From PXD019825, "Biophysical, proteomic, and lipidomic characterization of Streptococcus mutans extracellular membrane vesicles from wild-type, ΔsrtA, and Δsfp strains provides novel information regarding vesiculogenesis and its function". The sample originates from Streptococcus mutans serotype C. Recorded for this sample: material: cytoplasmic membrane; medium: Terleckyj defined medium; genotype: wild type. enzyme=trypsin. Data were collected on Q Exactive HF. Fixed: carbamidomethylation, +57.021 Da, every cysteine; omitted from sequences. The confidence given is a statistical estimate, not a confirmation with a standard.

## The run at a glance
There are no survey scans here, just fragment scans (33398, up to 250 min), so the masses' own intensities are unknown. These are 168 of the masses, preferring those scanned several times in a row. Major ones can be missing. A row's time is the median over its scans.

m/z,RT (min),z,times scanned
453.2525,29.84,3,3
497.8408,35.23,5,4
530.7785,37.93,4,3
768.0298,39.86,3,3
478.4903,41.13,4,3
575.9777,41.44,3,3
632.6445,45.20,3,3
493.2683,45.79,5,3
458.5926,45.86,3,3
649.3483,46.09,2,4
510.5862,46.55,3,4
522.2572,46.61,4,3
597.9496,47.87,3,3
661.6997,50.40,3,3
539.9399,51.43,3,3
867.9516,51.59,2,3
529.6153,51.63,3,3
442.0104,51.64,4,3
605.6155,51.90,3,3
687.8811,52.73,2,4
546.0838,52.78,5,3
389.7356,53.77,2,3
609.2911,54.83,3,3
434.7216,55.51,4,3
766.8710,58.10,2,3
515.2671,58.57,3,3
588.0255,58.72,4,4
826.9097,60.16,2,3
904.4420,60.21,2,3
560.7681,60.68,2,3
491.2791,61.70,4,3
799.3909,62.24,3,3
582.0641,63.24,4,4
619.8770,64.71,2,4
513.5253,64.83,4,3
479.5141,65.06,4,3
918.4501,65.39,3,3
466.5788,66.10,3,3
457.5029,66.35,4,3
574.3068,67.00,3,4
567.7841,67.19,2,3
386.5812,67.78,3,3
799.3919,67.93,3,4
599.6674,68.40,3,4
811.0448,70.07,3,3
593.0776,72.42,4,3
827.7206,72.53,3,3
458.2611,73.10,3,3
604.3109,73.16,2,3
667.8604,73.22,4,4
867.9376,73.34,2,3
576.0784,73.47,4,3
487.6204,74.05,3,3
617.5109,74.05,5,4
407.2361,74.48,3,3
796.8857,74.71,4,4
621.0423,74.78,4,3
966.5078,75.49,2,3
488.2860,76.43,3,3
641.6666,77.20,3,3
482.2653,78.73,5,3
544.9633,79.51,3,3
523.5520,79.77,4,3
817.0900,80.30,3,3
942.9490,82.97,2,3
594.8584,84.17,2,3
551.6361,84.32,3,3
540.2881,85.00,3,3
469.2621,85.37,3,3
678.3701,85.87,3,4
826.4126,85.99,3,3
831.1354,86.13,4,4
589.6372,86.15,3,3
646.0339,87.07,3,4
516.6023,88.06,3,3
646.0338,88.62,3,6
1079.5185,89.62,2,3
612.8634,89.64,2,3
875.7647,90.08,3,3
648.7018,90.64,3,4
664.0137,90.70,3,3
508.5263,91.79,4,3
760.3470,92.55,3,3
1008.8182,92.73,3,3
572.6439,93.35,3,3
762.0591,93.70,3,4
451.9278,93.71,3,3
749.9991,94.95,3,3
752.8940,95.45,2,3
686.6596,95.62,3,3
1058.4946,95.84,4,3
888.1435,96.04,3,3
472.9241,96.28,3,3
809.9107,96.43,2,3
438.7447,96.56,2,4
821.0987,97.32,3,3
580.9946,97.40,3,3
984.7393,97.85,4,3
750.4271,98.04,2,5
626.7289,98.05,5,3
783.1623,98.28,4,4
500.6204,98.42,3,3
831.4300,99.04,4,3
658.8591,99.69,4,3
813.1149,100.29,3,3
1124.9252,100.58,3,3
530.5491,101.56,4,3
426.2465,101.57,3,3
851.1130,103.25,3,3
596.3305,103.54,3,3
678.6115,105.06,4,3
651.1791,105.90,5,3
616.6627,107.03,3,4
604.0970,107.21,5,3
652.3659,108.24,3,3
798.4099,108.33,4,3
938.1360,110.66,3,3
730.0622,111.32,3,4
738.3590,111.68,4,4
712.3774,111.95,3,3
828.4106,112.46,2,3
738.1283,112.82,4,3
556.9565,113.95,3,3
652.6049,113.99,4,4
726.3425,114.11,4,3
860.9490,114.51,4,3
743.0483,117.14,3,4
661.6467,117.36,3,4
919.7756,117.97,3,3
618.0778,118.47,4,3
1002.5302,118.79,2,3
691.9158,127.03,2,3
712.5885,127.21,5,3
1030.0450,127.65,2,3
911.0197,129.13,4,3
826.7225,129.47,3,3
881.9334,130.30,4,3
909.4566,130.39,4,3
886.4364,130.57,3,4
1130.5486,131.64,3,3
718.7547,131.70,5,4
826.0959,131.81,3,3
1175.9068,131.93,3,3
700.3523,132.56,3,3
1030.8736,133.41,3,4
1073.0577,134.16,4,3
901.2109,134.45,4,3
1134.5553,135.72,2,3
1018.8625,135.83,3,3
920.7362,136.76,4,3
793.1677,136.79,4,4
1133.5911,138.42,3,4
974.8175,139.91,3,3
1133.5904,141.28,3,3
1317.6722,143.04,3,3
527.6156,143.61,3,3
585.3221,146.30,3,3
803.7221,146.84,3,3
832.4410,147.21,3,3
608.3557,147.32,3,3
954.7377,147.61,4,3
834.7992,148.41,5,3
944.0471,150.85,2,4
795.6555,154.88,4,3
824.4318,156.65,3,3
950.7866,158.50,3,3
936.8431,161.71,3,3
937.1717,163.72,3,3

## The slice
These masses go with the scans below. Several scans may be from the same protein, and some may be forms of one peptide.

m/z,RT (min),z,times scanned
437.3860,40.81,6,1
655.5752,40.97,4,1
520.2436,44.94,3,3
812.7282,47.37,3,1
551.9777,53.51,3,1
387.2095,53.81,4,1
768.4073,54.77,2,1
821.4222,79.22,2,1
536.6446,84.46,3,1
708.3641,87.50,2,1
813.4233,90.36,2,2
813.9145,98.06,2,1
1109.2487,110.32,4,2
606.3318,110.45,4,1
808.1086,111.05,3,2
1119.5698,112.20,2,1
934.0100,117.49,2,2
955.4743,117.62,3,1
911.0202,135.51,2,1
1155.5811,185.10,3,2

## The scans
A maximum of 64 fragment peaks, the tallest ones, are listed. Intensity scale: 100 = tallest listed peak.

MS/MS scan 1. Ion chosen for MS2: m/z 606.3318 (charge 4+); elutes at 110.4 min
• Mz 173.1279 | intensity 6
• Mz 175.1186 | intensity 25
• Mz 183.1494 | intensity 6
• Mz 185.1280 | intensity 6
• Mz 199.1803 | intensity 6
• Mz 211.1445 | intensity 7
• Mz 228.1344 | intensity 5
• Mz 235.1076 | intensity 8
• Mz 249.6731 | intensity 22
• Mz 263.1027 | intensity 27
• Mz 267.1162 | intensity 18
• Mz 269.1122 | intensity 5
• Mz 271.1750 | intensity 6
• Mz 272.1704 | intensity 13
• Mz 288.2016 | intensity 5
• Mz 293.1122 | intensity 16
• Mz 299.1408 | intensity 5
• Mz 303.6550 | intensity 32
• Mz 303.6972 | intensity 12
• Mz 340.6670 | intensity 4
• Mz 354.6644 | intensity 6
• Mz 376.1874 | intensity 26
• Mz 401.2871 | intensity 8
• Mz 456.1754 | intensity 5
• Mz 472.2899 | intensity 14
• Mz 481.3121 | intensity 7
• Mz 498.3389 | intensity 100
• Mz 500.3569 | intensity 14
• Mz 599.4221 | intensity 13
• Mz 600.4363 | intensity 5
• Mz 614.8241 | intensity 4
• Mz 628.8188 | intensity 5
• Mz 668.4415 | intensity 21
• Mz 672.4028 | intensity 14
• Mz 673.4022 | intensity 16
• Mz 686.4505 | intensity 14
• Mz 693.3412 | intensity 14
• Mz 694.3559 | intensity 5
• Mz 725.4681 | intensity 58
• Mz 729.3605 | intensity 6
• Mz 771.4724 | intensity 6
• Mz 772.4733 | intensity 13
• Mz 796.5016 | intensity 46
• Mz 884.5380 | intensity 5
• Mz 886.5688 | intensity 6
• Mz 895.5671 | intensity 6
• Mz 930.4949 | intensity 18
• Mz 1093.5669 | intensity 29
Fragment assignments:
175.12  y_1
183.15  int(IP-28)
185.13  b_2
211.14  int(IP)
228.13  int(GVA)
249.67  y_4^2+
271.18  y_2-17
288.20  y_2
293.11  int(YE)
401.29  y_3
456.18  int(YYE)
481.31  y_4-17
498.34  y_4
628.82  b_11^2+
668.44  y_6
693.34  b_12^2+
725.47  y_7
796.50  y_8
895.57  y_9
930.49  b_9
1093.57  b_10
Putative IDs:
1) LAQDKGVAFYYEAAVAGGIPILR, probability 99%
Source protein: Homoserine dehydrogenase (SMU_965, Q8DUG5)

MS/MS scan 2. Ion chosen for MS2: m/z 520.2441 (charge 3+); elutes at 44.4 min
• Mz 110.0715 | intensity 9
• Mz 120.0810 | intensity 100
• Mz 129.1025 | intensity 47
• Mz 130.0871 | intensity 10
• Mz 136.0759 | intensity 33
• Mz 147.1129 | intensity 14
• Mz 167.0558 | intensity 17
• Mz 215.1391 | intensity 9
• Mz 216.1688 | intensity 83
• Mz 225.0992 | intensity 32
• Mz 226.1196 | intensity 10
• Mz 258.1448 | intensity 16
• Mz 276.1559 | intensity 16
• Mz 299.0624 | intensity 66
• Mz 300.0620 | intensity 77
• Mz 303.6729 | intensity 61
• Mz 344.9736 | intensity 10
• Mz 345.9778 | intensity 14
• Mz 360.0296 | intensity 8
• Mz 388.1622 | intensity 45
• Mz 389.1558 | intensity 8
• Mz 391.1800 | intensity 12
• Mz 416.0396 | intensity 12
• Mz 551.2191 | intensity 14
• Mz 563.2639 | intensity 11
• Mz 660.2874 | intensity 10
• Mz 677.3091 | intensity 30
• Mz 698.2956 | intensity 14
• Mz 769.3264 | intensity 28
Fragment assignments:
110.07  imm H
120.08  imm F
129.10  y_1-18
130.09  y_1-17
136.08  imm Y
147.11  y_1
225.10  b_2
258.14  y_2-18
276.16  y_2
388.16  b_3
391.18  y_3
551.22  b_4
563.26  y_5
660.29  y_6-17
677.31  y_6
698.30  b_5
769.33  b_6
Putative IDs:
1) SHYYFAINTADEK, probability 99%
Source protein: Homoserine dehydrogenase (SMU_965, Q8DUG5)

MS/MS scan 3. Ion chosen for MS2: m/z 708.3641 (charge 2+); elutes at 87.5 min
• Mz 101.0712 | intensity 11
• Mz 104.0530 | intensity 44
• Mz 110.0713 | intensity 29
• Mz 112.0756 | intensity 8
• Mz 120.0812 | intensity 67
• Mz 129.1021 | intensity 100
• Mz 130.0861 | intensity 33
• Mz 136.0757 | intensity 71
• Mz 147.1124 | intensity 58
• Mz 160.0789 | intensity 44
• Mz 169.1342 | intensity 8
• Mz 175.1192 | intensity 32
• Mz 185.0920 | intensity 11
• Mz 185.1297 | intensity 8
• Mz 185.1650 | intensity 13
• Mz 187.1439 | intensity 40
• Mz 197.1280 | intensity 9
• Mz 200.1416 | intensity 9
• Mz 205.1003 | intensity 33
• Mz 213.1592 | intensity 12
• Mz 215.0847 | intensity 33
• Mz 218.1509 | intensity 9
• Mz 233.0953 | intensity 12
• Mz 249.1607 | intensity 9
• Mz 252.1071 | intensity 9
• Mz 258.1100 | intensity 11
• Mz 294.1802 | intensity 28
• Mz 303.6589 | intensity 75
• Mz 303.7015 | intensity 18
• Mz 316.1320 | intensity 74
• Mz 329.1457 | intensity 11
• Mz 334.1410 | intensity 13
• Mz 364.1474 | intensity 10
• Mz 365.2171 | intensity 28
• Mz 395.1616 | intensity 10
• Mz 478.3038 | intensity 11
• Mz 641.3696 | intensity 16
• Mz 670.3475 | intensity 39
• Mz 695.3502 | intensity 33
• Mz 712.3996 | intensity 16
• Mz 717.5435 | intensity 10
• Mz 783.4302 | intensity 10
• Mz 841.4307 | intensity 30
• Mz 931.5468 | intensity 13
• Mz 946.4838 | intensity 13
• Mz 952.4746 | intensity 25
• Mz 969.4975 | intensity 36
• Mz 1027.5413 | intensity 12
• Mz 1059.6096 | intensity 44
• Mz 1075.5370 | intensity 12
Fragment assignments:
101.07  imm Q
104.05  imm M
120.08  imm F
129.10  y_1-18
130.09  y_1-17
136.08  imm Y
147.11  y_1
185.13  int(LA)
205.10  a_2
215.08  b_2-18
233.10  b_2
258.11  int(QE)
294.18  y_2
316.13  b_3-18
329.15  int(QEA)
334.14  b_3
364.15  int(EAY)
365.22  y_3
478.30  y_4
641.37  y_5
712.40  y_6
841.43  y_7
952.47  y_8-17
969.50  y_8
Putative IDs:
1) MTTLQEAYLAFK, probability 99%
Source protein: Cyclase (SMU_1172c, Q8DTY8)

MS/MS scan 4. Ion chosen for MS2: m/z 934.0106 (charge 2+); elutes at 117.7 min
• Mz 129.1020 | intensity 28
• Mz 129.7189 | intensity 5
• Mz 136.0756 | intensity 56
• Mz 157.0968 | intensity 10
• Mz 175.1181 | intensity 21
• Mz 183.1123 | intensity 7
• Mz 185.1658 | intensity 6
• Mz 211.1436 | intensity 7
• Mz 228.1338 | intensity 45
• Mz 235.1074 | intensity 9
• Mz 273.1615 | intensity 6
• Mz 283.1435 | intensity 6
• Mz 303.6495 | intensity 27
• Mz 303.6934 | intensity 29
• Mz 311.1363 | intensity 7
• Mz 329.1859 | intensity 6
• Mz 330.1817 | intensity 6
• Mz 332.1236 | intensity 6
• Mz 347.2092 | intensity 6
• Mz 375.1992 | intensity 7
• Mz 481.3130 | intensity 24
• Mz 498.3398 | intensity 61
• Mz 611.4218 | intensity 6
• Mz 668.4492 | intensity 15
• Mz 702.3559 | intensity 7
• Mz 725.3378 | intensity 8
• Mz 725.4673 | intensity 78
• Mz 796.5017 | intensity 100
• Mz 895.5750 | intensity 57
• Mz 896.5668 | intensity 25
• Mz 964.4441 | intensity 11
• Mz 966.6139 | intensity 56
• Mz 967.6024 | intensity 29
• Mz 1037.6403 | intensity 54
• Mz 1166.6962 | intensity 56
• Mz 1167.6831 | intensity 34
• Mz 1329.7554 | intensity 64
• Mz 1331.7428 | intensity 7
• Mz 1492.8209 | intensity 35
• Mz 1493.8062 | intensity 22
Relative to scan 1, the neutral mass is about 555.29 Da lighter. Shared peaks include scan 1's y_1, y_4, y_6, y_7, y_8 and y_9. Shifted by that mass: that scan's b_9 to 375.20 (b_4 here).
Fragment assignments:
129.10  a_2
136.08  imm Y
157.10  b_2
175.12  y_1
211.14  int(IP)
228.13  b_3
283.14  int(FY-28)
311.14  int(FY)
347.21  a_4
375.20  b_4
481.31  y_4-17
498.34  y_4
611.42  y_5
668.45  y_6
725.47  y_7
796.50  y_8
895.58  y_9
966.61  y_10
1037.64  y_11
1166.70  y_12
1329.76  y_13
1492.82  y_14
Putative IDs:
1) GVAFYYEAAVAGGIPILR, probability 99%
Source protein: Homoserine dehydrogenase (SMU_965, Q8DUG5)

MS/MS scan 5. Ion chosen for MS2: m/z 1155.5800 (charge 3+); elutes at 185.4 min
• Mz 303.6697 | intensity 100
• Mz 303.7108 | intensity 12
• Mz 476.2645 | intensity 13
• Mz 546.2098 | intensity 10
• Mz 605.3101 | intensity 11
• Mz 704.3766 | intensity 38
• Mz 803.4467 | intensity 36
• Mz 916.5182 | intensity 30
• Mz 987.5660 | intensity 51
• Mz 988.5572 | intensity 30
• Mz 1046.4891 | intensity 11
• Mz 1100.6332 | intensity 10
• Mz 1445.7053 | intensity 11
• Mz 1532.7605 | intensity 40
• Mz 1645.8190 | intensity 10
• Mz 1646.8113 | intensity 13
Fragment assignments:
476.26  y_4
605.31  y_5
704.38  y_6
803.45  y_7
916.52  y_8
987.57  y_9
1046.49  b_10-17
1100.63  y_10
1445.71  y_13
1532.76  y_14
1645.82  y_15
1646.81  y_15 isotope
Putative IDs:
1) LLAAGNDFNFVTNVDDILSDDDIAIVVELMGR, probability 90%
Source protein: Homoserine dehydrogenase (SMU_965, Q8DUG5)

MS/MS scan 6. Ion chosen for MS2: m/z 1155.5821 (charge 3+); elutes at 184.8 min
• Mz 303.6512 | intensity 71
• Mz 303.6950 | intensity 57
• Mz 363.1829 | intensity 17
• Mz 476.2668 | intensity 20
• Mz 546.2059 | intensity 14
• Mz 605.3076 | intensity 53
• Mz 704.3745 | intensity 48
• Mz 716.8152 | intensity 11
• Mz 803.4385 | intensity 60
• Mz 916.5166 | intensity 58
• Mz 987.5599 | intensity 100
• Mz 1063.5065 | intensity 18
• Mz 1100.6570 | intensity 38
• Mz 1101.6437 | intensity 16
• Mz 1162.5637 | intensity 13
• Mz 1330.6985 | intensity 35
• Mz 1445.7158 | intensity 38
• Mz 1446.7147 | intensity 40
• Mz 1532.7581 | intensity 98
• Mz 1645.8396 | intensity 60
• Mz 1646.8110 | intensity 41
The same precursor as scan 5. The peaks in common include that scan's y_6, y_7, y_8, y_9, y_10, y_13, y_14 and y_15.
Fragment assignments:
363.18  y_3
476.27  y_4
605.31  y_5
704.37  y_6
803.44  y_7
916.52  y_8
987.56  y_9
1063.51  b_10
1100.66  y_10
1330.70  y_12
1445.72  y_13
1446.71  y_13 isotope
1532.76  y_14
1645.84  y_15
Putative IDs:
1) LLAAGNDFNFVTNVDDILSDDDIAIVVELMGR, probability 90%
Source protein: Homoserine dehydrogenase (SMU_965, Q8DUG5)

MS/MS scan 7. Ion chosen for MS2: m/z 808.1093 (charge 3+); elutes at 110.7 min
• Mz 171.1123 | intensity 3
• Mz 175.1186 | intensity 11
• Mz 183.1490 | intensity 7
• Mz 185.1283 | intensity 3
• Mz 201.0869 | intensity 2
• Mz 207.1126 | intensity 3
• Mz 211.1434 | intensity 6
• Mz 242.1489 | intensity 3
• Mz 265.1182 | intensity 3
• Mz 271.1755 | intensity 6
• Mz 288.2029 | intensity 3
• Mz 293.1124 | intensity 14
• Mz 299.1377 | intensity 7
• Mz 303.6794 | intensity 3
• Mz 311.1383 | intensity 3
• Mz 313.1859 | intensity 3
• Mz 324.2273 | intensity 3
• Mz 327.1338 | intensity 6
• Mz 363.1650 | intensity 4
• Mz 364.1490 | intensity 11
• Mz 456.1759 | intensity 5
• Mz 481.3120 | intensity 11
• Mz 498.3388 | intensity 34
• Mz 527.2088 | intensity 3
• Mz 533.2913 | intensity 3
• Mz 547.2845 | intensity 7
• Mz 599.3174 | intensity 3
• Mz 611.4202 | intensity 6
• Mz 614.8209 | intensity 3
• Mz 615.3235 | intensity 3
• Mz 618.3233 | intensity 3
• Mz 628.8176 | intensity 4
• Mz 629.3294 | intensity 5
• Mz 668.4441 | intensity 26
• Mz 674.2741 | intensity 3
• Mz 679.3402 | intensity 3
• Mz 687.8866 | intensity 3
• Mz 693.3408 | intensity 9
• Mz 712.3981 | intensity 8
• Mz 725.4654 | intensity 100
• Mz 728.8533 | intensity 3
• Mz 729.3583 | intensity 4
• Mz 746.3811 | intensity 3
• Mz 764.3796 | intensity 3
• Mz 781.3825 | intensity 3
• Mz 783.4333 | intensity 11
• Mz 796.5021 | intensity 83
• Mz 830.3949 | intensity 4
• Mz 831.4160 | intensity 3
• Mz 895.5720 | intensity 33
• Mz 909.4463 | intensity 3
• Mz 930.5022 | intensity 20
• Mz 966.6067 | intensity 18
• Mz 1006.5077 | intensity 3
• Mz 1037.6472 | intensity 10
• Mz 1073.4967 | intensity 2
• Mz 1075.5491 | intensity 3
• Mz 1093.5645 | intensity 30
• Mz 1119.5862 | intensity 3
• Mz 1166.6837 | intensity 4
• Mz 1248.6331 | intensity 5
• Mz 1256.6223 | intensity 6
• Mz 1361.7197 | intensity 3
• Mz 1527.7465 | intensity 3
Same neutral mass as scan 1, at another charge and at about the same time. Shared peaks include scan 1's b_12^2+, y_1, y_2, y_4, y_6, y_7, y_8 and y_9.
Fragment assignments:
171.11  int(VA)
175.12  y_1
183.15  int(IP-28)
185.13  b_2
201.09  int(EA)
211.14  int(IP)
242.15  int(AAV)
265.12  int(YE-28)
271.18  y_2-17
288.20  y_2
293.11  int(YE)
299.14  int(YY-28)
311.14  int(FY)
313.19  b_3
324.23  int(IPI)
327.13  int(YY)
364.15  int(YEA)
456.18  int(YYE)
481.31  y_4-17
498.34  y_4
527.21  int(YYEA)
547.28  b_10^2+
611.42  y_5
628.82  b_11^2+
668.44  y_6
693.34  b_12^2+
712.40  b_7
725.47  y_7
728.85  b_13^2+
729.36  b_13^2+ isotope
764.38  b_14^2+
783.43  b_8
796.50  y_8
895.57  y_9
930.50  b_9
966.61  y_10
1037.65  y_11
1075.55  b_10-18
1093.56  b_10
1119.59  y_21^2+
1166.68  y_12
1256.62  b_11
1527.75  b_14
Putative IDs:
1) LAQDKGVAFYYEAAVAGGIPILR, probability 99%
Source protein: Homoserine dehydrogenase (SMU_965, Q8DUG5)

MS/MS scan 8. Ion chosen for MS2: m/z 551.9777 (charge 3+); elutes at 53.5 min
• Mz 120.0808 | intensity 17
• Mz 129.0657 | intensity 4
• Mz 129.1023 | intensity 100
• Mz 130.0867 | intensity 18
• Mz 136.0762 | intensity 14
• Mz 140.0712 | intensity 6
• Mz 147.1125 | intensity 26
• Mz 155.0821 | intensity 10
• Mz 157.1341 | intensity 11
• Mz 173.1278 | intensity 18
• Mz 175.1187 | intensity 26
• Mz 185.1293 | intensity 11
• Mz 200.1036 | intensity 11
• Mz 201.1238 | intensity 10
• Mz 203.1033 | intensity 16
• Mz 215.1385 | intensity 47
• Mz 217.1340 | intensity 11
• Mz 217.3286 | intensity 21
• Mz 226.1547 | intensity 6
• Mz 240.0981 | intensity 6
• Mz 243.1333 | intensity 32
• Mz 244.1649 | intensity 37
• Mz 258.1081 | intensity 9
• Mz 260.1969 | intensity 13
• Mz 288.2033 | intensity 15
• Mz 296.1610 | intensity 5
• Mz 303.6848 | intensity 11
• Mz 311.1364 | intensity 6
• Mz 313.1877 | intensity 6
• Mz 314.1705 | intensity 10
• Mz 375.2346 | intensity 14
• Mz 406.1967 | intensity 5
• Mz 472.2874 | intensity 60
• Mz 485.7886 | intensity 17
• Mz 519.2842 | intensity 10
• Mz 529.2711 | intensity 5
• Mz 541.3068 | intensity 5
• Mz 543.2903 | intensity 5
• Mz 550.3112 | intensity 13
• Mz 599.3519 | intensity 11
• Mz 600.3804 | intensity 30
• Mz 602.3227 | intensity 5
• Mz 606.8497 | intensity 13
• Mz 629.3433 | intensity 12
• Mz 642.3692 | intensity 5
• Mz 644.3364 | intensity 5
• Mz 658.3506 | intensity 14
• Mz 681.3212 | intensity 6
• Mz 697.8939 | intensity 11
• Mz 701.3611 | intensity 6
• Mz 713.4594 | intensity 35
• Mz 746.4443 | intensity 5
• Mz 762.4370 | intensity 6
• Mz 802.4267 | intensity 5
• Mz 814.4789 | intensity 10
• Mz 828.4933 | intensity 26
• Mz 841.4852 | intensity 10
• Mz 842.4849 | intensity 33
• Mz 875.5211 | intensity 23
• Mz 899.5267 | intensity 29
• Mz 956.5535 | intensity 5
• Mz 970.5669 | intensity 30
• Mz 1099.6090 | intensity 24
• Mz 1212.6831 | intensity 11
Fragment assignments:
157.13  int(AL-28)
173.13  int(SI-28)
175.12  y_1
185.13  int(AL)
200.10  int(QA)
201.12  int(SI)
215.14  a_2
226.15  int(KP)
240.10  int(EQ-18)
243.13  b_2
258.11  int(EQ)
288.20  y_2
296.16  int(ALE-18)
313.19  int(QAL)
314.17  int(ALE)
375.23  y_3
472.29  y_4
485.79  y_9^2+
541.31  y_10-18^2+
550.31  y_10^2+
600.38  y_5
606.85  y_11^2+
642.37  y_12^2+
713.46  y_6
828.49  y_7
899.53  y_8
970.57  y_9
1099.61  y_10
1212.68  y_11
Putative IDs:
1) LEQALEAADIKPSIR, probability 99%
Source protein: Ribosomal RNA small subunit methyltransferase A (rsmA, A0AAX1K165)

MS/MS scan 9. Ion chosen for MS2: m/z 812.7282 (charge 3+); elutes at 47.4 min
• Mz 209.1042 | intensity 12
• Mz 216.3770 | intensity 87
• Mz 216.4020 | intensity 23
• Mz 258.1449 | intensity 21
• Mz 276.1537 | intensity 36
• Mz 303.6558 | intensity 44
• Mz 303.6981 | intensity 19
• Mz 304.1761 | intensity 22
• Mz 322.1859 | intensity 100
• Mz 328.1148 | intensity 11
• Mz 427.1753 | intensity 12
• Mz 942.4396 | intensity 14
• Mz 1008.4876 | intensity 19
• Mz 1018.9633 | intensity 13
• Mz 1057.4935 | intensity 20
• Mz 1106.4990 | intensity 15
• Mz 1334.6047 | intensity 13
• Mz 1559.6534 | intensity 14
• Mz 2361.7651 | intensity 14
Fragment assignments:
209.10  int(AH)
258.14  y_2-18
276.15  y_2
304.18  b_3-18
322.19  b_3
328.11  int(PDD)
942.44  y_16-17^2+
1008.49  y_9
1334.60  y_11
Putative IDs:
1) IAHPDDVKSHYYFAINTADEK at M+2, probability 60%
Source protein: Homoserine dehydrogenase (SMU_965, Q8DUG5), if the peptide is right

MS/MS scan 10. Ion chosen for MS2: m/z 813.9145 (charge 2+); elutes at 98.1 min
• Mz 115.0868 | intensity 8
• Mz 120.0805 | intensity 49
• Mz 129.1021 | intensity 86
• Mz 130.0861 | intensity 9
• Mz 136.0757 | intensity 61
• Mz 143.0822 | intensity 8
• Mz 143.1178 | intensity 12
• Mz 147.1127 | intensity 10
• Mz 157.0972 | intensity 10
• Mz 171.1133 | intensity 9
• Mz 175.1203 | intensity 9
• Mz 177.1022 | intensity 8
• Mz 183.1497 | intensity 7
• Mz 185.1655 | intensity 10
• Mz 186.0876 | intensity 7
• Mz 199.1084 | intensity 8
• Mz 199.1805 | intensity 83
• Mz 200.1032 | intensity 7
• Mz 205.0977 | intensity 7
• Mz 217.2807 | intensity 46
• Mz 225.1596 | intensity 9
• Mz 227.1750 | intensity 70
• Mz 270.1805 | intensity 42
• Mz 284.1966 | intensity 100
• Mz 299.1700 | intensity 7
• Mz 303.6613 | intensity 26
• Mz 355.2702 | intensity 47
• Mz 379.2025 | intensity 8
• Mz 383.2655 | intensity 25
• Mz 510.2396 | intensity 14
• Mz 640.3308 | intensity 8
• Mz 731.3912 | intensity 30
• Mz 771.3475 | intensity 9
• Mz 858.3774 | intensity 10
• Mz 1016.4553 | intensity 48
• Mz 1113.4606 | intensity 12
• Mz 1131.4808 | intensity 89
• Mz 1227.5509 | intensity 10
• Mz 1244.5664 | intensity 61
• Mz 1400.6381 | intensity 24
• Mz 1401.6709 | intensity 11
Fragment assignments:
120.08  imm F
129.10  y_1-18
130.09  y_1-17
143.12  int(LG-28)
147.11  y_1
157.10  int(GV)
171.11  int(LG)
199.18  a_2
227.18  b_2
270.18  int(LGV)
284.20  b_3
355.27  a_4
379.20  y_3
383.27  b_4
510.24  y_4
771.35  y_6
858.38  y_7
1016.46  y_9
1113.46  y_10-18
1131.48  y_10
1227.55  y_11-17
1244.57  y_11
1400.64  y_13
Putative IDs:
1) ILGVLN[Deamidated]GTSNFMMTK, probability 99%
Source protein: Homoserine dehydrogenase (SMU_965, Q8DUG5)

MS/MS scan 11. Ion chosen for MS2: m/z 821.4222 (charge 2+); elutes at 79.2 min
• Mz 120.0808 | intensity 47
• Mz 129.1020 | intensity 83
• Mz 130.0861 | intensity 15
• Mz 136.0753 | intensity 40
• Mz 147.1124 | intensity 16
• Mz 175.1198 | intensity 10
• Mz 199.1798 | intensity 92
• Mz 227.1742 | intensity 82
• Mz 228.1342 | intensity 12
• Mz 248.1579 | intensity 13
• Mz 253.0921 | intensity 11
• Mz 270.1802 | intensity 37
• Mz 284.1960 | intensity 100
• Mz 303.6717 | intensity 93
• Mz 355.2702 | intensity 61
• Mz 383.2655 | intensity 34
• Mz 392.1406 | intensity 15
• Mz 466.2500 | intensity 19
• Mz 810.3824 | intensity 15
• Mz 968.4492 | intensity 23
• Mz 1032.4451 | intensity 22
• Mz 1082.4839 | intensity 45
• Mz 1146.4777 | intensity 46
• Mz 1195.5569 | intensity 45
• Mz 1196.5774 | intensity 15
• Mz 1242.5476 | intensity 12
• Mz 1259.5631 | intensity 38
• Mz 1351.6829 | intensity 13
Against scan 10, this peptide measures about 15.02 Da heavier. Recurring here: that scan's b_2, b_3, b_4 and y_1. Moved by the same mass: scan 10's y_10 to 1146.48, y_11 to 1259.56.
Fragment assignments:
120.08  imm F
129.10  y_1-18
130.09  y_1-17
147.11  y_1
199.18  a_2
227.17  b_2
228.13  int(LN)
248.16  y_2
270.18  int(LGV)
284.20  b_3
355.27  a_4
383.27  b_4
810.38  y_7-64
968.45  y_9-64
1032.45  y_9
1082.48  y_10-64
1146.48  y_10
1242.55  y_11-17
1259.56  y_11
Putative IDs:
1) ILGVLNGTSNFM[Oxidation]MTK, probability 75%
2) ILGVLNGTSNFMM[Oxidation]TK, probability 20%
Source protein: Homoserine dehydrogenase (SMU_965, Q8DUG5)

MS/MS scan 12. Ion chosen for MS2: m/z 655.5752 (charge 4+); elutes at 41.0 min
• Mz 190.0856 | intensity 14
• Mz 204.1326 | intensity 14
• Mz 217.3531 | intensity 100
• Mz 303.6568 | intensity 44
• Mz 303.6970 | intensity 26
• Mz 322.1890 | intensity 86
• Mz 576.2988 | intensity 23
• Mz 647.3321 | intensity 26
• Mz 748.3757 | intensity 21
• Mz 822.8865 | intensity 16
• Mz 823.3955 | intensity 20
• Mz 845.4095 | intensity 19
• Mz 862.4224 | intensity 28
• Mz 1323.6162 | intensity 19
Fragment assignments:
204.13  y_2
322.19  b_3
576.30  y_5
647.33  y_6
748.38  b_7
822.89  b_14^2+
823.40  b_14^2+ isotope
845.41  y_8-17
862.42  y_8
Putative IDs:
1) IAHPDDVKSHYYFAINTADEKGK, probability 90%
Source protein: Homoserine dehydrogenase (SMU_965, Q8DUG5)

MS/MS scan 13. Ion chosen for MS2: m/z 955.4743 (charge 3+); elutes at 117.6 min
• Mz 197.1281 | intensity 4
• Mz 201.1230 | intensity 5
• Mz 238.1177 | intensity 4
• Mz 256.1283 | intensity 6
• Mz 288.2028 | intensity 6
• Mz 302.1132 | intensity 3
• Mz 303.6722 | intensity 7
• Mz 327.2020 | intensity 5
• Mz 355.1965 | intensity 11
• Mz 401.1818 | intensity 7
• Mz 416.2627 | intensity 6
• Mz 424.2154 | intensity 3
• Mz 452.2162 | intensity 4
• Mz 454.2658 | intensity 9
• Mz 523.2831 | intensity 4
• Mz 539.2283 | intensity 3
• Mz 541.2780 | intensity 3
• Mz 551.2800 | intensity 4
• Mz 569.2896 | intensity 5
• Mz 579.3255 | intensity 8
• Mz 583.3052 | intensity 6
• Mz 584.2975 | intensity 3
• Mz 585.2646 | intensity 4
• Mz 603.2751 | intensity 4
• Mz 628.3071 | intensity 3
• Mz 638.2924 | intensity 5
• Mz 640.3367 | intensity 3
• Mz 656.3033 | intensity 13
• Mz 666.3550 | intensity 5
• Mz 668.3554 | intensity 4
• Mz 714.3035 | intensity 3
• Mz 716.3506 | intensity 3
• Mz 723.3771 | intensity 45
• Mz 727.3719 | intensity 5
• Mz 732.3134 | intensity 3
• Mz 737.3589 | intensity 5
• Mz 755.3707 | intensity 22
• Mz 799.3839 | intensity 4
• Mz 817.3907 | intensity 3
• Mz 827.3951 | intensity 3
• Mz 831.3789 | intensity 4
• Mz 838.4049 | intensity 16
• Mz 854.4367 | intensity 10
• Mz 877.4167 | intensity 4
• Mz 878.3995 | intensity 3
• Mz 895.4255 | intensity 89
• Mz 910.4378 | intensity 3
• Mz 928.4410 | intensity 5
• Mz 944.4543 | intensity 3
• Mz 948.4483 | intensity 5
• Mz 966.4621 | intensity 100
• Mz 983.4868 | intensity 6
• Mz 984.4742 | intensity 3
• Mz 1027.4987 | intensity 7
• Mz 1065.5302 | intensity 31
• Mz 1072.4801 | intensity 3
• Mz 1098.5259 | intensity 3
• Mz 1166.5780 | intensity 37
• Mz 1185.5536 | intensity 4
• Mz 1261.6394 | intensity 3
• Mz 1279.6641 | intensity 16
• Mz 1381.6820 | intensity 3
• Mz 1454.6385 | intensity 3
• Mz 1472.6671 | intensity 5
Fragment assignments: nothing assigned
Putative IDs: none found

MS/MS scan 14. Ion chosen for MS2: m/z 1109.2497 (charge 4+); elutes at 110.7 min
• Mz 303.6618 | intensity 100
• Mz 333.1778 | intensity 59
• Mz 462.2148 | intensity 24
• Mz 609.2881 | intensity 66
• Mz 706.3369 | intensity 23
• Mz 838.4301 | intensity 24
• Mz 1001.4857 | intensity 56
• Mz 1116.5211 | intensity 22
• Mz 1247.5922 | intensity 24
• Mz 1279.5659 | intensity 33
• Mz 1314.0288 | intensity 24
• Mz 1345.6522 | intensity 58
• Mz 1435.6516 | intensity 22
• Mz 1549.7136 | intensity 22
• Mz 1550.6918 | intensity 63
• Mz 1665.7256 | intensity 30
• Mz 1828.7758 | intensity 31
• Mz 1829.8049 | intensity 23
Fragment assignments: nothing assigned
Putative IDs: none found
A peptide near this m/z would explain some peaks: AIETAGYKPGEEVFLGFDCASSEFYDNGVYDYTKFEGEK [z=4] - y_3 333.18, y_5 609.29, b_7 706.34, y_7 838.43, y_9 1116.52, y_13 1549.71

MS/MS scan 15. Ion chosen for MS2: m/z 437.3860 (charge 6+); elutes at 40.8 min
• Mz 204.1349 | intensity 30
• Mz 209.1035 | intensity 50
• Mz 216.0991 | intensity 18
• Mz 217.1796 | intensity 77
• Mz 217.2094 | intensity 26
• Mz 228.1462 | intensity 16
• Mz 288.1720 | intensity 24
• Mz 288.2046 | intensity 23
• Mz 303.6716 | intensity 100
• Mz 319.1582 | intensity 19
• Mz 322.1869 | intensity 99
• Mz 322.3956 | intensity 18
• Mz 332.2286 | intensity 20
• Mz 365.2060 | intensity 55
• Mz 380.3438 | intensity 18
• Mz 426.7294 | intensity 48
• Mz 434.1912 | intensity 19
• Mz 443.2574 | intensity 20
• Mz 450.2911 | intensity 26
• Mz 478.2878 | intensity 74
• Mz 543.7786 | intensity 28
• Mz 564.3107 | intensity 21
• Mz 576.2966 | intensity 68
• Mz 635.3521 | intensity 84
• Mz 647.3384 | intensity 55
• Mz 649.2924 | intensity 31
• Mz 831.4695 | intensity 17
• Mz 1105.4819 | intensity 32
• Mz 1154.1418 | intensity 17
Same neutral mass as scan 12, in a different charge state and at about the same time. Shared peaks include scan 12's b_3, y_2, y_5 and y_6.
Fragment assignments:
204.13  y_2
322.19  b_3
332.23  y_3
443.26  y_4-18
576.30  y_5
647.34  y_6
649.29  b_6
Putative IDs:
1) IAHPDDVKSHYYFAINTADEKGK, probability 90%
Source protein: Homoserine dehydrogenase (SMU_965, Q8DUG5)
Probable co-eluting peptide: ARHIPVAFELR [z=3] - b_2 228.15, y_2 288.20, b_3 365.21, b_4 478.29, y_4 564.31, y_5 635.35, y_7 831.47

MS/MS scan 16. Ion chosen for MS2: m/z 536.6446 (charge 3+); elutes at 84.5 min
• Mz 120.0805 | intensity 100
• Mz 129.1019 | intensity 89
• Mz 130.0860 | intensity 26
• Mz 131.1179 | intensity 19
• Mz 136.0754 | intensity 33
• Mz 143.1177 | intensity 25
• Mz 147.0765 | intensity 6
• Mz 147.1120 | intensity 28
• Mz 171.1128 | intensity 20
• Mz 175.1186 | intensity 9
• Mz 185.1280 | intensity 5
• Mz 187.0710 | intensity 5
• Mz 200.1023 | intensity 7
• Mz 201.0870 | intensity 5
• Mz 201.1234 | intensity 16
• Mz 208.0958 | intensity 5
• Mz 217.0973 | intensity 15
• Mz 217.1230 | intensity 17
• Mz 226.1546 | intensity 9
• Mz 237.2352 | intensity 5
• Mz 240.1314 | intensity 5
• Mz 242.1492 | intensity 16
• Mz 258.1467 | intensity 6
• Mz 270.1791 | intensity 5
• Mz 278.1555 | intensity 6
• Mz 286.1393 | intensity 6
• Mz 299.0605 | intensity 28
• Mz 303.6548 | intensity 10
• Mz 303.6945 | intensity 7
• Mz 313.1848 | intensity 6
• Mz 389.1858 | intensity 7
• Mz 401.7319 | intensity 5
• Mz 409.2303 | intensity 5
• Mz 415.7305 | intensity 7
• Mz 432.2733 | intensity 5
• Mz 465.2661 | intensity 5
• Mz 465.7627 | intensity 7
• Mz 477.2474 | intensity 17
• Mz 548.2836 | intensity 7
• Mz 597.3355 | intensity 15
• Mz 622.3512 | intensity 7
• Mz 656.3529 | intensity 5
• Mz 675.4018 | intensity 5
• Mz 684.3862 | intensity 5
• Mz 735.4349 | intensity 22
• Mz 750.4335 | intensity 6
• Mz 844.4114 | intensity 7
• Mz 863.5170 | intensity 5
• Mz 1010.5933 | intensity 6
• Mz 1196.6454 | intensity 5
Fragment assignments:
120.08  imm F
129.10  y_1-18
130.09  y_1-17
147.11  y_1
242.15  b_2
286.14  int(VAD)
313.18  b_3
432.27  y_7^2+
622.35  y_5
735.43  y_6
863.52  y_7
1010.59  y_8
1196.65  y_10
Putative IDs:
1) LQAVADFKLLNTFK, probability 99%
Source protein: Homoserine dehydrogenase (SMU_965, Q8DUG5)

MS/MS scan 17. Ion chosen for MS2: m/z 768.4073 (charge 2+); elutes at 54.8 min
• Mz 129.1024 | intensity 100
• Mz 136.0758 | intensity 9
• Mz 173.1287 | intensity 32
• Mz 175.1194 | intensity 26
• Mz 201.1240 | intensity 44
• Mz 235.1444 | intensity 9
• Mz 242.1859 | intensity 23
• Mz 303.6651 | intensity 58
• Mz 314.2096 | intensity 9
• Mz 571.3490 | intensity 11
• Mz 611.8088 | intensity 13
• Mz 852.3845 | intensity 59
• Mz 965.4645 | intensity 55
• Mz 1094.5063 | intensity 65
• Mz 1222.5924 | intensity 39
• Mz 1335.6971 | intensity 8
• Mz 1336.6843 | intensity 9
Fragment assignments:
173.13  a_2
175.12  y_1
201.12  b_2
242.19  int(IK)
314.21  b_3
571.35  b_5
611.81  y_10^2+
852.38  y_7
965.46  y_8
1094.51  y_9
1222.59  y_10
1335.70  y_11
Putative IDs:
1) SIIKEIGTQEFDR, probability 99%
Source protein: Peptidyl-tRNA hydrolase (pth, A0AAX1K2A4)

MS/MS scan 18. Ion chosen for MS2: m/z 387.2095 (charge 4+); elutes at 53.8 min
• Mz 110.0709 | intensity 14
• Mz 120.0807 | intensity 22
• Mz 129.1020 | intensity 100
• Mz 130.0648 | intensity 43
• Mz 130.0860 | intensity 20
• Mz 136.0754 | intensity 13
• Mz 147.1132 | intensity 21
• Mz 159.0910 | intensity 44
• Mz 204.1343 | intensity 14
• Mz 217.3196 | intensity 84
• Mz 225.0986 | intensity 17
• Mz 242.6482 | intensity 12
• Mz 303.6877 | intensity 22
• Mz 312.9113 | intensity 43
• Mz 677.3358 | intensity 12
Fragment assignments:
110.07  imm H
120.08  imm F
129.10  y_1-18
130.09  y_1-17
147.11  y_1
159.09  imm W
204.13  y_2
Putative IDs:
1) KTLWNNLTSHFGK, probability 60%
Source protein: Ribosomal RNA small subunit methyltransferase A (rsmA, A0AAX1K165), if the peptide is right

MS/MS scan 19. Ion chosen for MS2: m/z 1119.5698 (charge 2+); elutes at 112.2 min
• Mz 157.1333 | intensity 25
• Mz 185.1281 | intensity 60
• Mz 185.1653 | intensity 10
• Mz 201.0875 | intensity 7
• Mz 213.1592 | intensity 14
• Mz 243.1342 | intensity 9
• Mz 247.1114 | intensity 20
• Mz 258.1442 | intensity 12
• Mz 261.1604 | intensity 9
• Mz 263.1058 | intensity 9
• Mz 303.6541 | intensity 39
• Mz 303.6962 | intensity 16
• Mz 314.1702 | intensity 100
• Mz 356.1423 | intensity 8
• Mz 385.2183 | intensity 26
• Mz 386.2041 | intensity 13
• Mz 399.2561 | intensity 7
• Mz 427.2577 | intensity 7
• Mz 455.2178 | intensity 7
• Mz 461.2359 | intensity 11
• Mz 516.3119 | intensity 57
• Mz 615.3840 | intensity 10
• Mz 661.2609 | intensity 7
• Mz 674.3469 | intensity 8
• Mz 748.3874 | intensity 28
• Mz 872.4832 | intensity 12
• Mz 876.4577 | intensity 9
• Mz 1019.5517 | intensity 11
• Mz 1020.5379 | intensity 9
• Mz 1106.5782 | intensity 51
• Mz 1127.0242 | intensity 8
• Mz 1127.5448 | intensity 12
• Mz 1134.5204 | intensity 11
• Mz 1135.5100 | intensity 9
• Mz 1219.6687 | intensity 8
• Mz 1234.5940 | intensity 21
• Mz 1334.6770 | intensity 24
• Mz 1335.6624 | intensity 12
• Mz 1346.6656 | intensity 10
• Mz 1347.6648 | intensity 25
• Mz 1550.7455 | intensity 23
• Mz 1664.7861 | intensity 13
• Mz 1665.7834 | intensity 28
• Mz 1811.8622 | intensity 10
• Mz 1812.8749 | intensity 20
Fragment assignments:
157.13  a_2
185.13  b_2
185.17  int(VL-28)
201.09  int(AE)
213.16  int(VL)
243.13  int(EI)
258.14  y_2-17
261.16  int(IF)
314.17  b_3
385.22  y_3-18
386.20  y_3-17
399.26  a_4
427.26  b_4
461.24  int(AEIF)
516.31  y_4
615.38  y_5
872.48  y_7
1019.55  y_8
1106.58  y_9
1219.67  y_10
1334.68  y_11
1550.75  y_13
1664.79  y_14
1811.86  y_15
1812.87  y_15 isotope
Putative IDs:
1) LAEIFNSEDISFEQVLQQK, probability 99%
Source protein: Homoserine dehydrogenase (SMU_965, Q8DUG5)

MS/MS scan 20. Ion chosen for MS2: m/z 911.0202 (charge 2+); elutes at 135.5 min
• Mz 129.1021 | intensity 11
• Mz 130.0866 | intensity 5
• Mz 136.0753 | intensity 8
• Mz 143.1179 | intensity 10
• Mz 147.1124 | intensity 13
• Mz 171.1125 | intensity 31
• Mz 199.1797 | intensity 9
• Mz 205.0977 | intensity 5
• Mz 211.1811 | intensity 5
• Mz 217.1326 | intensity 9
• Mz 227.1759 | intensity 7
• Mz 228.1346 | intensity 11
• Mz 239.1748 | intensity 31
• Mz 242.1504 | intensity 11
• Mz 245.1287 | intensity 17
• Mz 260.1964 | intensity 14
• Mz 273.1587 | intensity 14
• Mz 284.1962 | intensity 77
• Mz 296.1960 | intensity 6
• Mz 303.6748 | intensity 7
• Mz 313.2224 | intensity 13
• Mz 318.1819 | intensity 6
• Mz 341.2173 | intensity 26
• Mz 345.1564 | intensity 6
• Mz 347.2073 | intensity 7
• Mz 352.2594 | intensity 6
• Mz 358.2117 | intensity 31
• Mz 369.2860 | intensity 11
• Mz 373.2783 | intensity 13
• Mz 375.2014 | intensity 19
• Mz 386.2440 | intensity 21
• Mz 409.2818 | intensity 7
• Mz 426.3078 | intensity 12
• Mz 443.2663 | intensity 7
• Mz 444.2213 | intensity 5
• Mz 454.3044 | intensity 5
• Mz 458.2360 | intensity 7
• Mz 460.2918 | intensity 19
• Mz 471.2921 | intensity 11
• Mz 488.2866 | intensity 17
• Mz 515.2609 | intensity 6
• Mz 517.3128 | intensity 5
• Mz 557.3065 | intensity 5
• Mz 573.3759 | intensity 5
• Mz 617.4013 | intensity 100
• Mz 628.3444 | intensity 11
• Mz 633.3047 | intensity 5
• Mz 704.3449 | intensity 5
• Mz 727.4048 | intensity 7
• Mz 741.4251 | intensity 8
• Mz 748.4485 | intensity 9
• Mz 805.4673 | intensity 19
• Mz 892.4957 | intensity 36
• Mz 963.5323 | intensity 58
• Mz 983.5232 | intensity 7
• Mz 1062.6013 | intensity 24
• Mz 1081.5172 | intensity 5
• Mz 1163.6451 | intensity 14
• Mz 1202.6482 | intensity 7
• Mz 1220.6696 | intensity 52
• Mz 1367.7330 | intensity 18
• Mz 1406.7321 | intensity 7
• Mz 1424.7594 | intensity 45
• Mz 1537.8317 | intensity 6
Fragment assignments:
129.10  y_1-18
130.09  y_1-17
143.12  a_2
147.11  y_1
171.11  b_2
199.18  int(LL-28)
205.10  int(GF)
217.13  int(PF-28)
227.18  int(LL)
245.13  int(PF)
260.20  y_2
284.20  b_3
318.18  int(LGF)
341.22  int(GLLG)
358.21  int(PFL)
373.28  y_3
375.20  int(LGFG)
426.31  a_5
454.30  b_5
617.40  y_5
741.43  b_8-18
748.45  y_6
805.47  y_7
892.50  y_8
963.53  y_9
1062.60  y_10
1163.65  y_11
1202.65  y_12-18
1220.67  y_12
1367.73  y_13
1424.76  y_14
1537.83  y_15
Putative IDs:
1) IGLLGFGTVASGMPFLLK, probability 99%
Source protein: Homoserine dehydrogenase (SMU_965, Q8DUG5)

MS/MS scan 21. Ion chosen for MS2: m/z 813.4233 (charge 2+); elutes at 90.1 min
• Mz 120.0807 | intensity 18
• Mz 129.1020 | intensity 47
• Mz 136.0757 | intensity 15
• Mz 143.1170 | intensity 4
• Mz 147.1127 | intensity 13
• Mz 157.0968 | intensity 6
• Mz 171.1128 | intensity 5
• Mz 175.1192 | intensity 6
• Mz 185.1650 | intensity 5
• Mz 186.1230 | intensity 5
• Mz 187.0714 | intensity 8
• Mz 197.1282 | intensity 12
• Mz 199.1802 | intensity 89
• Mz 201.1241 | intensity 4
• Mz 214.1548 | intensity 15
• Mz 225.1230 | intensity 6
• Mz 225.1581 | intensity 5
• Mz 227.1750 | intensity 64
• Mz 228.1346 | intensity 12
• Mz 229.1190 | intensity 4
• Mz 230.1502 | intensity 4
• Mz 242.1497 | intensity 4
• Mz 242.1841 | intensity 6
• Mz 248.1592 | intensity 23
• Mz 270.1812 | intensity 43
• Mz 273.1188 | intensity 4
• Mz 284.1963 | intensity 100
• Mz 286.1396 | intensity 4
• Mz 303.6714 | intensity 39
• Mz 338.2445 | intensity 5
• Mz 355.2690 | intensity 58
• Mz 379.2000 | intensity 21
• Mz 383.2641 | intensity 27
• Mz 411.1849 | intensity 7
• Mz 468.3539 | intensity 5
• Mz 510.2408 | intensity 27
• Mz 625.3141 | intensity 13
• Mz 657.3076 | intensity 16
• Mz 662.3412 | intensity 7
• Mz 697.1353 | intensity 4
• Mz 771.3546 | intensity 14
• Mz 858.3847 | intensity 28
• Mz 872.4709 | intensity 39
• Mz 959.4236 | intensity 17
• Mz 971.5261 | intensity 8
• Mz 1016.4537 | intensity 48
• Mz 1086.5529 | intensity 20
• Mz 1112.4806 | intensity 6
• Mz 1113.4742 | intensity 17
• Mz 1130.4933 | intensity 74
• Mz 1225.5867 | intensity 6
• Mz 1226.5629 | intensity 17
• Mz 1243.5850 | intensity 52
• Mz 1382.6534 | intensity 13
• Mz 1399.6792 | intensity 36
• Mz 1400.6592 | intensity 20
Against scan 10, the neutral mass is about 0.98 Da lighter. Shared peaks include that scan's b_3, b_4, y_1, y_3, y_4, y_6, y_7 and y_9. Moved by the same mass: that scan's y_10 to 1130.49, y_11 to 1243.59, y_13 to 1399.68.
Fragment assignments:
120.08  imm F
129.10  y_1-18
143.12  int(LG-28)
147.11  y_1
157.10  int(GV)
171.11  int(LG)
199.18  a_2
227.18  b_2
228.13  int(LN)
230.15  y_2-18
248.16  y_2
270.18  int(LGV)
273.12  int(NGT)
284.20  b_3
355.27  a_4
379.20  y_3
383.26  b_4
510.24  y_4
657.31  y_5
771.35  y_6
858.38  y_7
959.42  y_8
1016.45  y_9
1112.48  y_10-18
1113.47  y_10-17
1130.49  y_10
1226.56  y_11-17
1243.59  y_11
1382.65  y_13-17
1399.68  y_13
Putative IDs:
1) ILGVLNGTSNFMMTK, probability 99%
Source protein: Homoserine dehydrogenase (SMU_965, Q8DUG5)

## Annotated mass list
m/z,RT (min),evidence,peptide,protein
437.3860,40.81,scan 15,IAHPDDVKSHYYFAINTADEKGK,Homoserine dehydrogenase (Q8DUG5)
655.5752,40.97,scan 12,IAHPDDVKSHYYFAINTADEKGK,Homoserine dehydrogenase (Q8DUG5)
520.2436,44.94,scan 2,SHYYFAINTADEK,Homoserine dehydrogenase (Q8DUG5)
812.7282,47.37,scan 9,IAHPDDVKSHYYFAINTADEK at M+2 (uncertain),"Homoserine dehydrogenase (Q8DUG5), if the peptide is right"
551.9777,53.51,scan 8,LEQALEAADIKPSIR,rsmA
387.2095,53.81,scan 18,KTLWNNLTSHFGK (uncertain),"rsmA, if the peptide is right"
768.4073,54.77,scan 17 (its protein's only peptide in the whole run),SIIKEIGTQEFDR,pth (rests on one peptide)
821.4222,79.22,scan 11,ILGVLNGTSNFM[Oxidation]MTK (site uncertain),Homoserine dehydrogenase (Q8DUG5)
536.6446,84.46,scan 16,LQAVADFKLLNTFK,Homoserine dehydrogenase (Q8DUG5)
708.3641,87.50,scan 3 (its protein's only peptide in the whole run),MTTLQEAYLAFK,Cyclase (Q8DTY8) (rests on one peptide)
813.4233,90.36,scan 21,ILGVLNGTSNFMMTK,Homoserine dehydrogenase (Q8DUG5)
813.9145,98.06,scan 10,ILGVLN[Deamidated]GTSNFMMTK,Homoserine dehydrogenase (Q8DUG5)
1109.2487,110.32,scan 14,unknown,-
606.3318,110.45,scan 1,LAQDKGVAFYYEAAVAGGIPILR,Homoserine dehydrogenase (Q8DUG5)
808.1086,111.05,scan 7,LAQDKGVAFYYEAAVAGGIPILR,Homoserine dehydrogenase (Q8DUG5)
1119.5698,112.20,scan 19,LAEIFNSEDISFEQVLQQK,Homoserine dehydrogenase (Q8DUG5)
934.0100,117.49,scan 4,GVAFYYEAAVAGGIPILR,Homoserine dehydrogenase (Q8DUG5)
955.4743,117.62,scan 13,unknown,-
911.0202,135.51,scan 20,IGLLGFGTVASGMPFLLK,Homoserine dehydrogenase (Q8DUG5)
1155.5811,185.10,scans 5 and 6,LLAAGNDFNFVTNVDDILSDDDIAIVVELMGR,Homoserine dehydrogenase (Q8DUG5)

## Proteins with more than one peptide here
- Scans 1, 2, 4, 5, 6, 7, 10, 11, 12, 15, 16, 19, 20 and 21: 9 peptides of Homoserine dehydrogenase (SMU_965, Q8DUG5). These scans cover residues 5-22, 52-83, 119-141, 155-169, 340-362, 366-384 and 411-424 of its 428 residues. Scan 9 may belong here too.